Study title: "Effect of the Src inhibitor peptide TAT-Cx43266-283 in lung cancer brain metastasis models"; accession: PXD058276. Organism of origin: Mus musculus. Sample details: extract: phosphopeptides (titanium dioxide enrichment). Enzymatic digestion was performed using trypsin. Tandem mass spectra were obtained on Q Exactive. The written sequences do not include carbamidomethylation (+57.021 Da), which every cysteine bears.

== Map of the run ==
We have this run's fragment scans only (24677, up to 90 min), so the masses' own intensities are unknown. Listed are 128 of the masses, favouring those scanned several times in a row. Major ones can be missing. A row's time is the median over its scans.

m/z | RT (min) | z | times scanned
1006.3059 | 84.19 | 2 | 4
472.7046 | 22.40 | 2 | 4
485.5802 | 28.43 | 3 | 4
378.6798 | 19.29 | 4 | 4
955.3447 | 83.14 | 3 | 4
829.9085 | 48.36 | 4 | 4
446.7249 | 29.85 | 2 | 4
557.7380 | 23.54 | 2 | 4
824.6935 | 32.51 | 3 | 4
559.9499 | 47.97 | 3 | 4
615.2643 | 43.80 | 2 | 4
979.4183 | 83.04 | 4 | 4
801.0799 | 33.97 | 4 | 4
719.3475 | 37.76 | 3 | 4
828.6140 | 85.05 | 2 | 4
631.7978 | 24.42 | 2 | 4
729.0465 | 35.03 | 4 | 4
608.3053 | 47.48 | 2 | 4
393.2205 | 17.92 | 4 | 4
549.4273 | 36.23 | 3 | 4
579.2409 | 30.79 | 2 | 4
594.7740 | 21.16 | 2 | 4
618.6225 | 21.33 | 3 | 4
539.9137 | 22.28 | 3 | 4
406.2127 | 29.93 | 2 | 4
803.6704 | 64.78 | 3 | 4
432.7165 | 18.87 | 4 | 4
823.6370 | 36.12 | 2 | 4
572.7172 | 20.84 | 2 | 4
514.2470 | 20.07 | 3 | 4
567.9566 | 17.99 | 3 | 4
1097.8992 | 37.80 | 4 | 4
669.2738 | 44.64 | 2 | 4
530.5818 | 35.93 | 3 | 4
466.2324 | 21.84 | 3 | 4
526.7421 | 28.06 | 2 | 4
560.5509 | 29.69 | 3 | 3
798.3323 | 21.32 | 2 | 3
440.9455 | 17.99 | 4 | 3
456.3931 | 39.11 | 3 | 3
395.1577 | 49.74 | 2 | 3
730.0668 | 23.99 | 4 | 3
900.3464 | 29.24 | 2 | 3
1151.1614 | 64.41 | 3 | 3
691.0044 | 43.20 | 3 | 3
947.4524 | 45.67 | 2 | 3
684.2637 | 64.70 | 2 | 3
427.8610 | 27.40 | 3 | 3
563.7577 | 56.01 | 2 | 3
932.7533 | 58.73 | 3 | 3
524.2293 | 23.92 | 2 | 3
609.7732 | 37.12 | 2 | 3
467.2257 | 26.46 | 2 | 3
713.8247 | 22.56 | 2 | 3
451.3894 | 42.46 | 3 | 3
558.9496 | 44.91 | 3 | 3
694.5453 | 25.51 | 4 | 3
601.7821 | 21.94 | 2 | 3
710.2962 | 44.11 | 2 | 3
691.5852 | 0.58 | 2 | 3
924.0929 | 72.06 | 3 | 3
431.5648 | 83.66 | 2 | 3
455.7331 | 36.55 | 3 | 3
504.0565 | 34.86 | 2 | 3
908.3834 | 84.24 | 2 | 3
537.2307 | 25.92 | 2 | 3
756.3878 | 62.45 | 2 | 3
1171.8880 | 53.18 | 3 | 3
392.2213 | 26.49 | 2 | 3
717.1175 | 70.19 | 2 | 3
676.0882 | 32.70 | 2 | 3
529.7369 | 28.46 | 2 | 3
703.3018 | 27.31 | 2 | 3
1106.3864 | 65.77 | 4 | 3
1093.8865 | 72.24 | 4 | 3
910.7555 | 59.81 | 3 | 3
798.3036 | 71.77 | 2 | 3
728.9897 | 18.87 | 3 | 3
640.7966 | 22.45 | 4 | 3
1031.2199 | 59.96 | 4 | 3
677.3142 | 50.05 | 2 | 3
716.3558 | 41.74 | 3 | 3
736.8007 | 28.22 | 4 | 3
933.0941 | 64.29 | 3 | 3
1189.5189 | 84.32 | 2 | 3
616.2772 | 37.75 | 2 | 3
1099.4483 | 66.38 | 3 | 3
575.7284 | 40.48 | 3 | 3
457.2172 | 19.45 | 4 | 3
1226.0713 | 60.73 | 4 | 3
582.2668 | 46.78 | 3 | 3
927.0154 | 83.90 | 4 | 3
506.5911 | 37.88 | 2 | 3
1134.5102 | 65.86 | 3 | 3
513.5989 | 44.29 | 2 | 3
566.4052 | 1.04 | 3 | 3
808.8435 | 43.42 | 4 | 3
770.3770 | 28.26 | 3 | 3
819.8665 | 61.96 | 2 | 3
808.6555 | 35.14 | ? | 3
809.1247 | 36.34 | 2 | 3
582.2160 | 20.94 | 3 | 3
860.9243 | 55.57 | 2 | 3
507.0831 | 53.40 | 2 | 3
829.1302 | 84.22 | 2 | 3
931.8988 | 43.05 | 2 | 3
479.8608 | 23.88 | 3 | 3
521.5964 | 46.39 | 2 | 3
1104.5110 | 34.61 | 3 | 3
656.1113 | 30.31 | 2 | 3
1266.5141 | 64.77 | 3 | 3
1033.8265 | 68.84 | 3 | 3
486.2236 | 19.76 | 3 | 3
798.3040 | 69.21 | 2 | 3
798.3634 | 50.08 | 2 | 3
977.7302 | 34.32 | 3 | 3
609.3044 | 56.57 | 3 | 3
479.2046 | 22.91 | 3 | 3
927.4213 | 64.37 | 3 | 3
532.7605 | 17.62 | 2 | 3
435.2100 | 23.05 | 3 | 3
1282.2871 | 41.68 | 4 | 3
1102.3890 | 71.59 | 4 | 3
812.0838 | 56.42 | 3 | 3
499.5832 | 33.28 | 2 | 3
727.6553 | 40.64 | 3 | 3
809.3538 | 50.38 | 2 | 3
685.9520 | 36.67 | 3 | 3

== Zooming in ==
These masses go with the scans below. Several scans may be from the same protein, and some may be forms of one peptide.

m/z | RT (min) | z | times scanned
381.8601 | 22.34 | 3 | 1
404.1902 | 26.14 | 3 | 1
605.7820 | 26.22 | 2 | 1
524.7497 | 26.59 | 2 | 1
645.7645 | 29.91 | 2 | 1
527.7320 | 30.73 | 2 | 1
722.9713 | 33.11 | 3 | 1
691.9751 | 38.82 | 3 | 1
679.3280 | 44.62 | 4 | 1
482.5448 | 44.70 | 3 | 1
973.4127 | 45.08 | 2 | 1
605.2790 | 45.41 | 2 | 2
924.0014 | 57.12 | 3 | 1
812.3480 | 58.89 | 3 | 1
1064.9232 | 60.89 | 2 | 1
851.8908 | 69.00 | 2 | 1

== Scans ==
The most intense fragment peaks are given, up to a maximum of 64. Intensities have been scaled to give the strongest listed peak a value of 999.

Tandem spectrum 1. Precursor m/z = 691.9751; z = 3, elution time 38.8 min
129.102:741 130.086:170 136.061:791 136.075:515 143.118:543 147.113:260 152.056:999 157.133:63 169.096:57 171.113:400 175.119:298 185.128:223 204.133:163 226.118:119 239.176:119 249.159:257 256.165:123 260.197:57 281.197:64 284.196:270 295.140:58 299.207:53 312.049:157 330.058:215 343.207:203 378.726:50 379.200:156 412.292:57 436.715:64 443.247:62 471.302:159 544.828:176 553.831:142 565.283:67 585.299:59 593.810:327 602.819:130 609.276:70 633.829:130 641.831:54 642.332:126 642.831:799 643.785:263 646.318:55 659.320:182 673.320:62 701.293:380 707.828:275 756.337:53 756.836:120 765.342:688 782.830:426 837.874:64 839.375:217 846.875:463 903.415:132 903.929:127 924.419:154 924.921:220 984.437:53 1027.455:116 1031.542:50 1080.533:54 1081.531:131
Labelled peaks: y1 +K 147.113, y4 +PAR 471.302, y6++ +ER 378.726, y7++ +E 443.247, y9++ +ED 565.283, y11++ +SE 673.320, b2 +GL 171.113, b3 +L 284.196, y1-H2O 129.102, y1-NH3 130.086, y12-H3PO4++ 707.828, y13-H3PO4++ 765.342, y14-H3PO4++ 846.875, y15-H3PO4++ 903.415, a2 143.118, prec-H3PO4+++ 659.320, immonium Y 136.075
Peptide call: GLLYDS(+79.97)SEEDEERPARK
Posterior probability: 95%

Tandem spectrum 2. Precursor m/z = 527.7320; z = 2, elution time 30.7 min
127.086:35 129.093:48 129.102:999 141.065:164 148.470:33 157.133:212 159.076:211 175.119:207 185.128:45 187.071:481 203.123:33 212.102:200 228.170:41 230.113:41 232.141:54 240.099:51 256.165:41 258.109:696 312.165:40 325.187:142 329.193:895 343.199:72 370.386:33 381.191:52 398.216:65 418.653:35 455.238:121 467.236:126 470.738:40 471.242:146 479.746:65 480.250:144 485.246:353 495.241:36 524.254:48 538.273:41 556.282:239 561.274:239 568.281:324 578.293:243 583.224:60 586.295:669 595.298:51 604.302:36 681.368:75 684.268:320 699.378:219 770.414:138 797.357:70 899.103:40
Labelled peaks: y1 +R 175.119, y2 +G 232.141, y3 +P 329.193, y5 +SS(+79.97) 583.224, y6 +T 684.268, y7 +L 797.357, b2 +AD 187.071, b3 +A 258.109, y3-NH3 312.165, y4-H3PO4 398.216, y5-H3PO4 485.246, y6-H3PO4 586.295, y7-H3PO4 699.378, y8-H3PO4 770.414, b3-H2O 240.099, a2 159.076, a3 230.113, AL-CO internal 157.133, AL internal 185.128
Peptide call: ADALTSS(+79.97)PGR
Posterior probability: 90%
Lower-ranked matches: ADALTS(+79.97)SPGR (prob. 5%)
The doubt is over which residue is modified.

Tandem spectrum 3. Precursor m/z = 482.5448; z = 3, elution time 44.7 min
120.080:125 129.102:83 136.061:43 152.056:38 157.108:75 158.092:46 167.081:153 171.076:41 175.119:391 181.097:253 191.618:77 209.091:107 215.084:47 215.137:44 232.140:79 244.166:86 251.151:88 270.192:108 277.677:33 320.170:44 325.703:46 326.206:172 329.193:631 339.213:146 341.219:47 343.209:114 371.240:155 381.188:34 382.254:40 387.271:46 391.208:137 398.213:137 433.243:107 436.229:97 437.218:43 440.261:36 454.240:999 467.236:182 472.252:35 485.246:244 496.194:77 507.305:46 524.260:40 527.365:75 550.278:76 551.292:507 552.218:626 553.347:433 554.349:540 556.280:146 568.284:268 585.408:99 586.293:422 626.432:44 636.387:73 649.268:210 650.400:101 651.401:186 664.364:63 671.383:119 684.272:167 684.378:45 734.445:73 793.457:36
Labelled peaks: y1 +R 175.119, y2 +G 232.140, y3 +P 329.193, y4 +S(+79.97) 496.194, y6 +TS 684.272, b2 +RI 270.192, b4 +S(+79.97)D 552.218, b5 +P 649.268, y1-H2O 157.108, y1-NH3 158.092, y4-H3PO4 398.213, y5-H3PO4 485.246, y6-H3PO4 586.293, b3-H3PO4 339.213, b4-H3PO4 454.240, b5-H3PO4 551.292, LT internal 215.137
Peptide call: RIS(+79.97)DPLTSS(+79.97)PGR
Posterior probability: 98%

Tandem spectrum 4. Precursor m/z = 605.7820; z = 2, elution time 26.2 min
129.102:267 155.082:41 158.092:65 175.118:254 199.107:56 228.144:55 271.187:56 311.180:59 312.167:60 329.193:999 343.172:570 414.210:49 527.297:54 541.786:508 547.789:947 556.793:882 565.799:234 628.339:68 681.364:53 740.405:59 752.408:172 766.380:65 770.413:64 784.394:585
Against scan 2, this peptide measures about 156.10 Da heavier. Recurring here: scan 2's y1 and y3. Moved by the same mass: scan 2's b2 to 343.172 (b3 here), b3 to 414.210 (b4 here).
Labelled peaks: y1 +R 175.118, y3 +PG 329.193, b2 +RA 228.144, b3 +D 343.172, b4 +A 414.210, b5 +L 527.297, b6 +T 628.339, y1-NH3 158.092, y3-H2O 311.180, y3-NH3 312.167, y8-H3PO4 770.413, b8-H3PO4 784.394, prec-H3PO4++ 556.793, PG internal 155.082
Peptide call: RADALTSS(+79.97)PGR
Posterior probability: 95%

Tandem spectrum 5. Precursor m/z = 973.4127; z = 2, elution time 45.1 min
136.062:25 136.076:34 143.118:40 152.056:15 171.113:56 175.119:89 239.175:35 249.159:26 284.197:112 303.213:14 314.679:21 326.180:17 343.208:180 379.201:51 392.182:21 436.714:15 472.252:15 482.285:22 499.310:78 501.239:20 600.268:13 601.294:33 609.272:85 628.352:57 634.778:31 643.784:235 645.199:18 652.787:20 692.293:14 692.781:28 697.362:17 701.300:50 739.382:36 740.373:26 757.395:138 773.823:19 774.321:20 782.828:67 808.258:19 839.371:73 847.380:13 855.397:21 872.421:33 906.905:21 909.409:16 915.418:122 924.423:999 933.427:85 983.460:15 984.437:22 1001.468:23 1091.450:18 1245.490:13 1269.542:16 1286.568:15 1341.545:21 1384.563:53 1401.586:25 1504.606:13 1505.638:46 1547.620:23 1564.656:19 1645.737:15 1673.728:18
Against scan 1, this peptide measures about 128.09 Da lighter. The peaks in common include scan 1's b2 and b3. Moved by the same mass, divided by the ion's charge: that scan's y4 to 343.208 (y3 here), y9++ to 501.239 (y8++ here), y11++ to 609.272 (y10++ here).
Labelled peaks: y1 +R 175.119, y3 +PA 343.208, y4 +R 499.310, y5 +E 628.352, y6 +E 757.395, y7 +D 872.421, y8 +E 1001.468, y8++ 501.239, y10++ +SE 609.272, b2 +GL 171.113, b3 +L 284.197, y3-NH3 326.180, y4-NH3 482.285, y6-H2O 739.382, y6-NH3 740.373, y7-NH3 855.397, y8-H2O 983.460, y8-NH3 984.437, y10-H2O++ 600.268, y11-H3PO4 1286.568, y11-H3PO4++ 643.784, y12-H3PO4 1401.586, y12-H3PO4++ 701.300, y13-H3PO4 1564.656, y13-H3PO4++ 782.828, y14-H3PO4++ 839.371, b8-H3PO4 847.380, b10-H3PO4 1091.450, b13-H3PO4 1505.638, b15-H3PO4 1673.728, a2 143.118, prec-H3PO4++ 924.423, LYD internal 392.182, immonium Y 136.076
Peptide call: GLLYDS(+79.97)SEEDEERPAR
Posterior probability: 70%
Lower-ranked matches: GLLYDSS(+79.97)EEDEERPAR (prob. 30%)
The doubt is over which residue is modified.

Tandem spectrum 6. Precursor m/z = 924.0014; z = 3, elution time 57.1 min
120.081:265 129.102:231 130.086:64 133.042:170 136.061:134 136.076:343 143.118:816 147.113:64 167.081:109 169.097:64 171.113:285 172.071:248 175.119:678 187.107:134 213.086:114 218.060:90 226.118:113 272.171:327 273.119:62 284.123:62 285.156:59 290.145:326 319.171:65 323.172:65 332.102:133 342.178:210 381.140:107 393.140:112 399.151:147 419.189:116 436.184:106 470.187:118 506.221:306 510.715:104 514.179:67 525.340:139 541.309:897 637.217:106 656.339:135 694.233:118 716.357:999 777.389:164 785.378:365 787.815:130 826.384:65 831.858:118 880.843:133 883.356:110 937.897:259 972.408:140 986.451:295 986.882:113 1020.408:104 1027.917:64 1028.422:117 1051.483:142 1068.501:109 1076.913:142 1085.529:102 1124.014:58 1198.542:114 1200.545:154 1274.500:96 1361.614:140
Labelled peaks: y1 +R 175.119, y2 +D 290.145, y3 +E 419.189, y4 +S 506.221, y6 +PL 716.357, y7 +S(+79.97) 883.356, y8 +H 1020.408, y8++ 510.715, y12++ 787.815, y14++ +AD 880.843, y16++ +PD 986.882, b2 +GL 171.113, b3 +N 285.156, b4 +G 342.178, y2-NH3 273.119, y7-H3PO4 785.378, y9-H3PO4 1051.483, y10-H3PO4 1198.542, y11-H3PO4 1361.614, y14-H3PO4++ 831.858, y16-H3PO4++ 937.897, a2 143.118, NG internal 172.071, PD internal 213.086, GC internal 218.060, PDA internal 284.123, NGC internal 332.102, PDAD internal 399.151, PDADD internal 514.179, immonium F 120.081, immonium C(cam) 133.042, immonium Y 136.076
Peptide call: GLNGCES(+79.97)PDADDYFEHS(+79.97)PLSEDR
Posterior probability: 99%

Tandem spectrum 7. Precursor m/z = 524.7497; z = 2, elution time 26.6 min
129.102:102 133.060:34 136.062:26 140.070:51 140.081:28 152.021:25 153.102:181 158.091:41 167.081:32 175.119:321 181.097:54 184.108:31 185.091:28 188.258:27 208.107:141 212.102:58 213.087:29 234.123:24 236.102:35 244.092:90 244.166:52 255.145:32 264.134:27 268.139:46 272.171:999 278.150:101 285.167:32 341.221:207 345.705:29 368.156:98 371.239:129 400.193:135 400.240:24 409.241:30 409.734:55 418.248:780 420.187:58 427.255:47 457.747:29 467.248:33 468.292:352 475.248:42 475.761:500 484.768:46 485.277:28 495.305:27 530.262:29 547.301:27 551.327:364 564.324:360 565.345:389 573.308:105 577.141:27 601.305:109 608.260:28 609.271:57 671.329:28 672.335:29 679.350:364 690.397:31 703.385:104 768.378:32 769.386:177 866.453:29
Labelled peaks: y1 +R 175.119, y2 +P 272.171, b2 +DQ 244.092, b3 +R 400.193, y1-NH3 158.091, y2-NH3 255.145, y5-H3PO4 551.327, y7-H3PO4++ 418.248, b6-H3PO4 679.350, prec-H3PO4++ 475.761, QR internal 285.167, QRPL internal 495.305
Peptide call: DQRPLS(+79.97)PR
Posterior probability: 98%

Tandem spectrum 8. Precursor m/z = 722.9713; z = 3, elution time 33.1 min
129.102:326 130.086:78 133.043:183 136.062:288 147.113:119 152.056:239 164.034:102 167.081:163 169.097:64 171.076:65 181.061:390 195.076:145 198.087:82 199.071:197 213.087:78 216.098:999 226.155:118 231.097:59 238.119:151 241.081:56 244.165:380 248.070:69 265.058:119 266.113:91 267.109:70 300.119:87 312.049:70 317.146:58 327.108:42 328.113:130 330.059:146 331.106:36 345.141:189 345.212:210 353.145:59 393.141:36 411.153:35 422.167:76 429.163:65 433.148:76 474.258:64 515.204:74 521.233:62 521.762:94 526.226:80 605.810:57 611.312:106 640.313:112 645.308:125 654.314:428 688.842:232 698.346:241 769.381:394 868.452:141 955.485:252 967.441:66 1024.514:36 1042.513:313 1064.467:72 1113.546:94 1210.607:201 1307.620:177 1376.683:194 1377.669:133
Labelled peaks: y1 +K 147.113, y2 +P 244.165, y3 +T 345.212, y4 +E 474.258, y5 +H 611.312, y6 +S 698.346, y7 +A 769.381, y8 +V 868.452, y9 +S 955.485, y10 +S 1042.513, y10++ 521.762, y11 +A 1113.546, y12 +P 1210.607, y12++ 605.810, b2 +SQ 216.098, b3 +E 345.141, y1-H2O 129.102, y1-NH3 130.086, y2-H2O 226.155, y10-H2O 1024.514, y13-H3PO4++ 640.313, y14-H3PO4 1376.683, y14-H3PO4++ 688.842, b2-H2O 198.087, b2-NH3 199.071, b3-NH3 328.113, b4-NH3 429.163, b5-H2O 515.204, a3 317.146, PA internal 169.097, ET-H2O internal 213.087, ET internal 231.097, SC internal 248.070, PS(+79.97) internal 265.058, HE internal 267.109, PS(+79.97)PA internal 433.148, immonium C(cam) 133.043
Peptide call: SQETSCPS(+79.97)PASSVASHETPK
Posterior probability: 99%

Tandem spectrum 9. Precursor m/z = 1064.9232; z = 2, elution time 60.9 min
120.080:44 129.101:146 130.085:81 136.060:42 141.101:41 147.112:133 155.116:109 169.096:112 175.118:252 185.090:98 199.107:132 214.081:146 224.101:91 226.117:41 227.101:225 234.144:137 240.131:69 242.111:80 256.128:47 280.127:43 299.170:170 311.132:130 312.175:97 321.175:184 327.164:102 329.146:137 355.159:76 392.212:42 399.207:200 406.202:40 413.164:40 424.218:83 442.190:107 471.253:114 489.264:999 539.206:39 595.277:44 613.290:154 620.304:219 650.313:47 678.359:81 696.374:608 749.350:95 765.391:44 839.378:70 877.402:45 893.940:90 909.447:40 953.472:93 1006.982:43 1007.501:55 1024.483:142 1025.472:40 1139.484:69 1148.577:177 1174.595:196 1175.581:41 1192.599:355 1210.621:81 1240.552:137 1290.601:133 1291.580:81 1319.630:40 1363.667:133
Labelled peaks: y1 +K 147.112, y2 +S 234.144, y3 +S 321.175, y4 +A 392.212, y5 +P 489.264, y6 +M 620.304, y7 +E 749.350, y8 +Q 877.402, y11 +TDF 1240.552, y1-H2O 129.101, y1-NH3 130.085, y5-H2O 471.253, b3-H3PO4 214.081, b4-H3PO4 327.164, b5-H3PO4 442.190, PAS internal 256.128, immonium F 120.080
Peptide call: SGS(+79.97)IDDSFTDFQEMPASSK
Posterior probability: 55%
Lower-ranked matches: SGSIDDS(+79.97)FTDFQEMPASSK (prob. 25%); S(+79.97)GSIDDSFTDFQEMPASSK (prob. 15%)
The doubt is over which residue is modified.

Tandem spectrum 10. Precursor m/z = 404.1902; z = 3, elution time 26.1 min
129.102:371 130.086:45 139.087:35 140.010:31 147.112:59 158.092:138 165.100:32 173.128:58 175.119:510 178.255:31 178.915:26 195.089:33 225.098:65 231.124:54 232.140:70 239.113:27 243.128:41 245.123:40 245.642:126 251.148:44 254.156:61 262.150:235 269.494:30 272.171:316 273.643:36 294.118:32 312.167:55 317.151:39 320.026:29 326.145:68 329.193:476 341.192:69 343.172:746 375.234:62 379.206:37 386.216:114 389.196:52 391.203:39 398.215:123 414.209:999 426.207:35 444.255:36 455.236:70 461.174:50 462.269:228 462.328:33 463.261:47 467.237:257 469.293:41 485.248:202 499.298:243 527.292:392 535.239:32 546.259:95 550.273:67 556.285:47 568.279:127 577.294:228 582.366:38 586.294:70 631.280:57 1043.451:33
Same neutral mass as scan 4, in a different charge state and at about the same time. Shared peaks include scan 4's b3, b4, b5, y1 and y3.
Labelled peaks: y1 +R 175.119, y2 +G 232.140, y3 +P 329.193, y3++ 165.100, b3 +RAD 343.172, b4 +A 414.209, b5 +L 527.292, y1-NH3 158.092, y3-NH3 312.167, y4-H3PO4 398.215, y5-H3PO4 485.248, y5-H3PO4++ 243.128, y6-H3PO4 586.294, b3-NH3 326.145, a4 386.216, a5 499.298
Peptide call: RADALTSS(+79.97)PGR
Posterior probability: 85%
Lower-ranked matches: RADALTS(+79.97)SPGR (prob. 10%)
The doubt is over which residue is modified.

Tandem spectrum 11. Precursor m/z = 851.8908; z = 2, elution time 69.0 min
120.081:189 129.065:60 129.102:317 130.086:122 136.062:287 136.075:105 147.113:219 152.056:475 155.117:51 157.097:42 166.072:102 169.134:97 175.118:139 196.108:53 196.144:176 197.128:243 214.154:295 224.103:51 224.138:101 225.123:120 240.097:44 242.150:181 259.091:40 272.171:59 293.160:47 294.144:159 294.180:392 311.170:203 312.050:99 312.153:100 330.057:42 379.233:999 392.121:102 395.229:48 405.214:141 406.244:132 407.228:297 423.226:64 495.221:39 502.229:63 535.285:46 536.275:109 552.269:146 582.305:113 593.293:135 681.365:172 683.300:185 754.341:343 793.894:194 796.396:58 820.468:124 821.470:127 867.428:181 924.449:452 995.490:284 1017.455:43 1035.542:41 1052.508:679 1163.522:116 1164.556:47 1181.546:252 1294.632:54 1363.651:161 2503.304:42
Labelled peaks: y1 +K 147.113, y2 +F 294.180, y3 +E 423.226, y4 +E 552.269, y5 +M 683.300, y6 +A 754.341, y7 +L 867.428, y8 +G 924.449, y9 +A 995.490, y10 +G 1052.508, y11 +E 1181.546, y12 +L 1294.632, b2 +QL 242.150, y1-H2O 129.102, y1-NH3 130.086, y3-H2O 405.214, y13-H3PO4 1363.651, b2-H2O 224.138, b2-NH3 225.123, b3-H3PO4 311.170, b3-NH3 392.121, b7-H3PO4 681.365, a2 214.154, GA internal 129.065, EE internal 259.091, immonium F 120.081
Peptide call: QLS(+79.97)LEGAGLAMEEFK
Posterior probability: 99%

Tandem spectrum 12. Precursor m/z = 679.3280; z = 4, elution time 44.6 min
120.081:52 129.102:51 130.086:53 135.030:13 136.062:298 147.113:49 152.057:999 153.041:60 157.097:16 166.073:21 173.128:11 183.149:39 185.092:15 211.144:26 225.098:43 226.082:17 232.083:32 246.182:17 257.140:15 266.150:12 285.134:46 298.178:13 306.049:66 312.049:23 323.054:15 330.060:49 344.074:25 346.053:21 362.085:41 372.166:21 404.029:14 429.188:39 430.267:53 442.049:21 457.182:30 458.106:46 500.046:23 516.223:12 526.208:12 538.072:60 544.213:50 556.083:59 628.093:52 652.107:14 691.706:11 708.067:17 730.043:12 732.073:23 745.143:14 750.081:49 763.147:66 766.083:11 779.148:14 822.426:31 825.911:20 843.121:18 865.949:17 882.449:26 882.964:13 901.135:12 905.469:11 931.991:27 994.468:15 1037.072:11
Labelled peaks: y1 +K 147.113, y2 +V 246.182, y4 +PS 430.267, b4 457.182, b5 +S 544.213, y1-H2O 129.102, y1-NH3 130.086, y15-H3PO4++ 825.911, y16-H3PO4++ 882.449, y17-H3PO4++ 931.991, y19-H3PO4++ 1037.072, b5-H2O 526.208, a4 429.188, a5 516.223, immonium F 120.081
Peptide call: GDFHSPIVLGRPPNTEDRES(+79.97)PSVK
Posterior probability: 80%
Lower-ranked matches: GDFHSPIVLGRPPNT(+79.97)EDRESPSVK (prob. 5%)
The doubt is over which residue is modified.

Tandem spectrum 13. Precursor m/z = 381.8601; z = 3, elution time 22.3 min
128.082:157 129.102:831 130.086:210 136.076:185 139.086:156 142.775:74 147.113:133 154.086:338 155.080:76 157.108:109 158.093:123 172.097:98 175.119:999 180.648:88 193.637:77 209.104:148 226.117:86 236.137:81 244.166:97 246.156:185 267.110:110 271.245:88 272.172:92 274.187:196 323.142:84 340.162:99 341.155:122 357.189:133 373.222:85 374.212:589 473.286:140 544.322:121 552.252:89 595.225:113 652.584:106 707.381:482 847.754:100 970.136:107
Labelled peaks: y1 +R 175.119, y2 +A 246.156, y3 +Q 374.212, y4 +V 473.286, y5 +A 544.322, y6 +Y 707.381, y1-H2O 157.108, y1-NH3 158.093, y3-NH3 357.189, AH internal 209.104, immonium Y 136.076
Peptide call: NNAHYAVQAR
Posterior probability: 98%

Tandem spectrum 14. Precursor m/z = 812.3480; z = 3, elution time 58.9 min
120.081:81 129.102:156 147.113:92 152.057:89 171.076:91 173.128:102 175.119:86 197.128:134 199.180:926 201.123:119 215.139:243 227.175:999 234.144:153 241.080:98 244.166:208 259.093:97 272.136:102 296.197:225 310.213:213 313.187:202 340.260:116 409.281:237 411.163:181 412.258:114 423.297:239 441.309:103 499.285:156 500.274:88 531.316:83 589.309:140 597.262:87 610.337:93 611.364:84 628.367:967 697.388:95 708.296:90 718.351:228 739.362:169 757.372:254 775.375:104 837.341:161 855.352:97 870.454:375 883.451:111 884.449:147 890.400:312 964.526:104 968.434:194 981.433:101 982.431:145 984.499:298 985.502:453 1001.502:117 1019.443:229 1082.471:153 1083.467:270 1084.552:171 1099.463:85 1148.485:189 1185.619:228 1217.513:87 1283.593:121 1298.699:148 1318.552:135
Labelled peaks: y1 +K 147.113, y2 +P 244.166, y3 +S(+79.97) 411.163, y5 +SV 597.262, y7 +EE 855.352, y8 +L 968.434, y9 +M 1099.463, b2 +DR 272.136, b5 +FGL 589.309, b6 +E 718.351, b7 +G 775.375, b8 +D 890.400, b9 +E 1019.443, b10 +E 1148.485, y1-H2O 129.102, y3-H3PO4 313.187, y4-H3PO4 412.258, y5-H3PO4 499.285, y6-H2O 708.296, y7-H2O 837.341, y8-H3PO4 870.454, y9-H3PO4 1001.502, b11-H2O 1217.513, b12-H2O 1318.552, immonium F 120.081
Peptide call: DRFGLEGDEESTMLEESVS(+79.97)PK
Posterior probability: 99%

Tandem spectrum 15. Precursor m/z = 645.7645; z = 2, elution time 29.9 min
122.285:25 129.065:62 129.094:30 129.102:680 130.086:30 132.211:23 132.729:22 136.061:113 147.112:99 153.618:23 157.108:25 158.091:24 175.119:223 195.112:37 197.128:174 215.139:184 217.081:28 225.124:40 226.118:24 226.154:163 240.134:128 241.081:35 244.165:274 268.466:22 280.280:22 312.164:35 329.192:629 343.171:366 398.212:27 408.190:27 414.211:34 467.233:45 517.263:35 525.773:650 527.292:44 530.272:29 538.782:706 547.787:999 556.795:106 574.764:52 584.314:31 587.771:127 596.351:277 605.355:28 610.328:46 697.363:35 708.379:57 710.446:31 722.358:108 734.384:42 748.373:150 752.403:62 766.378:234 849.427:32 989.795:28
Labelled peaks: y1 +R 175.119, y3 +PG 329.192, b3 +RAD 343.171, b4 +A 414.211, b5 +L 527.292, y1-H2O 157.108, y1-NH3 158.091, y3-NH3 312.164, y4-H3PO4 398.212, b6-H2O 610.328, b7-H3PO4 697.363
Peptide call: RADALTS(+79.97)S(+79.97)PGR
Posterior probability: 50%
Lower-ranked matches: RADALT(+79.97)SS(+79.97)PGR (prob. 50%)
The doubt is over which residue is modified.

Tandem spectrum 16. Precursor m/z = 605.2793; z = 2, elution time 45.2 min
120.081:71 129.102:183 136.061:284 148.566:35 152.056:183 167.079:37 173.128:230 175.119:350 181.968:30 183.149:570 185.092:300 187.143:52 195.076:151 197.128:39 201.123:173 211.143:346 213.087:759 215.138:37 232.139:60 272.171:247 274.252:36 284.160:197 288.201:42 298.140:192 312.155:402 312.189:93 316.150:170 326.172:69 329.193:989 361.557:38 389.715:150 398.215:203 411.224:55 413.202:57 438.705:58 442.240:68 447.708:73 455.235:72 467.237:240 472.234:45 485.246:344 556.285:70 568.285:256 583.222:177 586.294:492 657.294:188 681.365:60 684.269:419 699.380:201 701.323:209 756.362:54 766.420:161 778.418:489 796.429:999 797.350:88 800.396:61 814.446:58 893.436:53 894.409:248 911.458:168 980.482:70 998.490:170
Relative to scan 3, this peptide measures about 236.07 Da lighter. Recurring here: that scan's y1, y2, y3 and y6. Shifted by that mass: that scan's b4 to 316.150 (b3 here), b5 to 413.202 (b4 here).
Labelled peaks: y1 +R 175.119, y2 +G 232.139, y3 +P 329.193, y5 +SS(+79.97) 583.222, y6 +T 684.269, y7 +L 797.350, y8 +P 894.409, y8++ 447.708, b2 +IS 201.123, b3 +D 316.150, b4 +P 413.202, y4-H3PO4 398.215, y5-H3PO4 485.246, y6-H3PO4 586.294, y7-H3PO4 699.380, y8-H3PO4 796.429, y8-H2O++ 438.705, y9-H3PO4 911.458, y10-H3PO4 998.490, b3-H2O 298.140, a2 173.128, prec-H3PO4++ 556.285, PL-CO internal 183.149, DP-CO internal 185.092, LT-CO internal 187.143, LT-H2O internal 197.128, PL internal 211.143, DP internal 213.087, LT internal 215.138, PLT internal 312.189, DPL internal 326.172
Peptide call: ISDPLTSS(+79.97)PGR
Posterior probability: 98%

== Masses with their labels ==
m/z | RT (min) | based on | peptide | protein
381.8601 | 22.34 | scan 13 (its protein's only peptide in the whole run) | NNAHYAVQAR | Gtpbp4 (rests on one peptide)
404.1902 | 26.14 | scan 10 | RADALTSS(+79.97)PGR (site uncertain) | Mcm2
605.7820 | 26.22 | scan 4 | RADALTSS(+79.97)PGR | Mcm2
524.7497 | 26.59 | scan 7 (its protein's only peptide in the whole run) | DQRPLS(+79.97)PR | Fam111a (rests on one peptide)
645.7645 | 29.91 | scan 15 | RADALTS(+79.97)S(+79.97)PGR (site uncertain) | Mcm2
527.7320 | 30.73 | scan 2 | ADALTSS(+79.97)PGR (site uncertain) | Mcm2
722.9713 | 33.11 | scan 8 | SQETSCPS(+79.97)PASSVASHETPK | Synrg
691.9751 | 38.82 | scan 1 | GLLYDS(+79.97)SEEDEERPARK | Mcm2
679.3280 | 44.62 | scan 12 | GDFHSPIVLGRPPNTEDRES(+79.97)PSVK (site uncertain) | Mef2a
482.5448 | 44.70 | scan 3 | RIS(+79.97)DPLTSS(+79.97)PGR | Mcm2
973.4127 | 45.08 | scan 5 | GLLYDS(+79.97)SEEDEERPAR (site uncertain) | Mcm2
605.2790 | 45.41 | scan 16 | ISDPLTSS(+79.97)PGR | Mcm2
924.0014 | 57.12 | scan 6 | GLNGCES(+79.97)PDADDYFEHS(+79.97)PLSEDR | Mef2a
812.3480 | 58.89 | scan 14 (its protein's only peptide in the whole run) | DRFGLEGDEESTMLEESVS(+79.97)PK | Tln2 (rests on one peptide)
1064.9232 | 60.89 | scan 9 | SGS(+79.97)IDDSFTDFQEMPASSK (site uncertain) | Synrg
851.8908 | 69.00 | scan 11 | QLS(+79.97)LEGAGLAMEEFK | Synrg

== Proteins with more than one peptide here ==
- Scans 1, 2, 3, 4, 5, 10, 15 and 16: 6 peptides of DNA replication licensing factor MCM2 (Mcm2, P97310). These scans cover residues 19-30, 34-44 and 134-150 of its 904 residues.
- Scans 6 and 12: 2 peptides of Myocyte-specific enhancer factor 2A (Mef2a, Q60929). These scans cover residues 92-114 and 466-489 of its 498 residues.
- Scans 8, 9 and 11: 3 peptides of Synergin gamma (Synrg, Q5SV85). These scans cover residues 465-483, 742-756 and 991-1010 of its 1306 residues.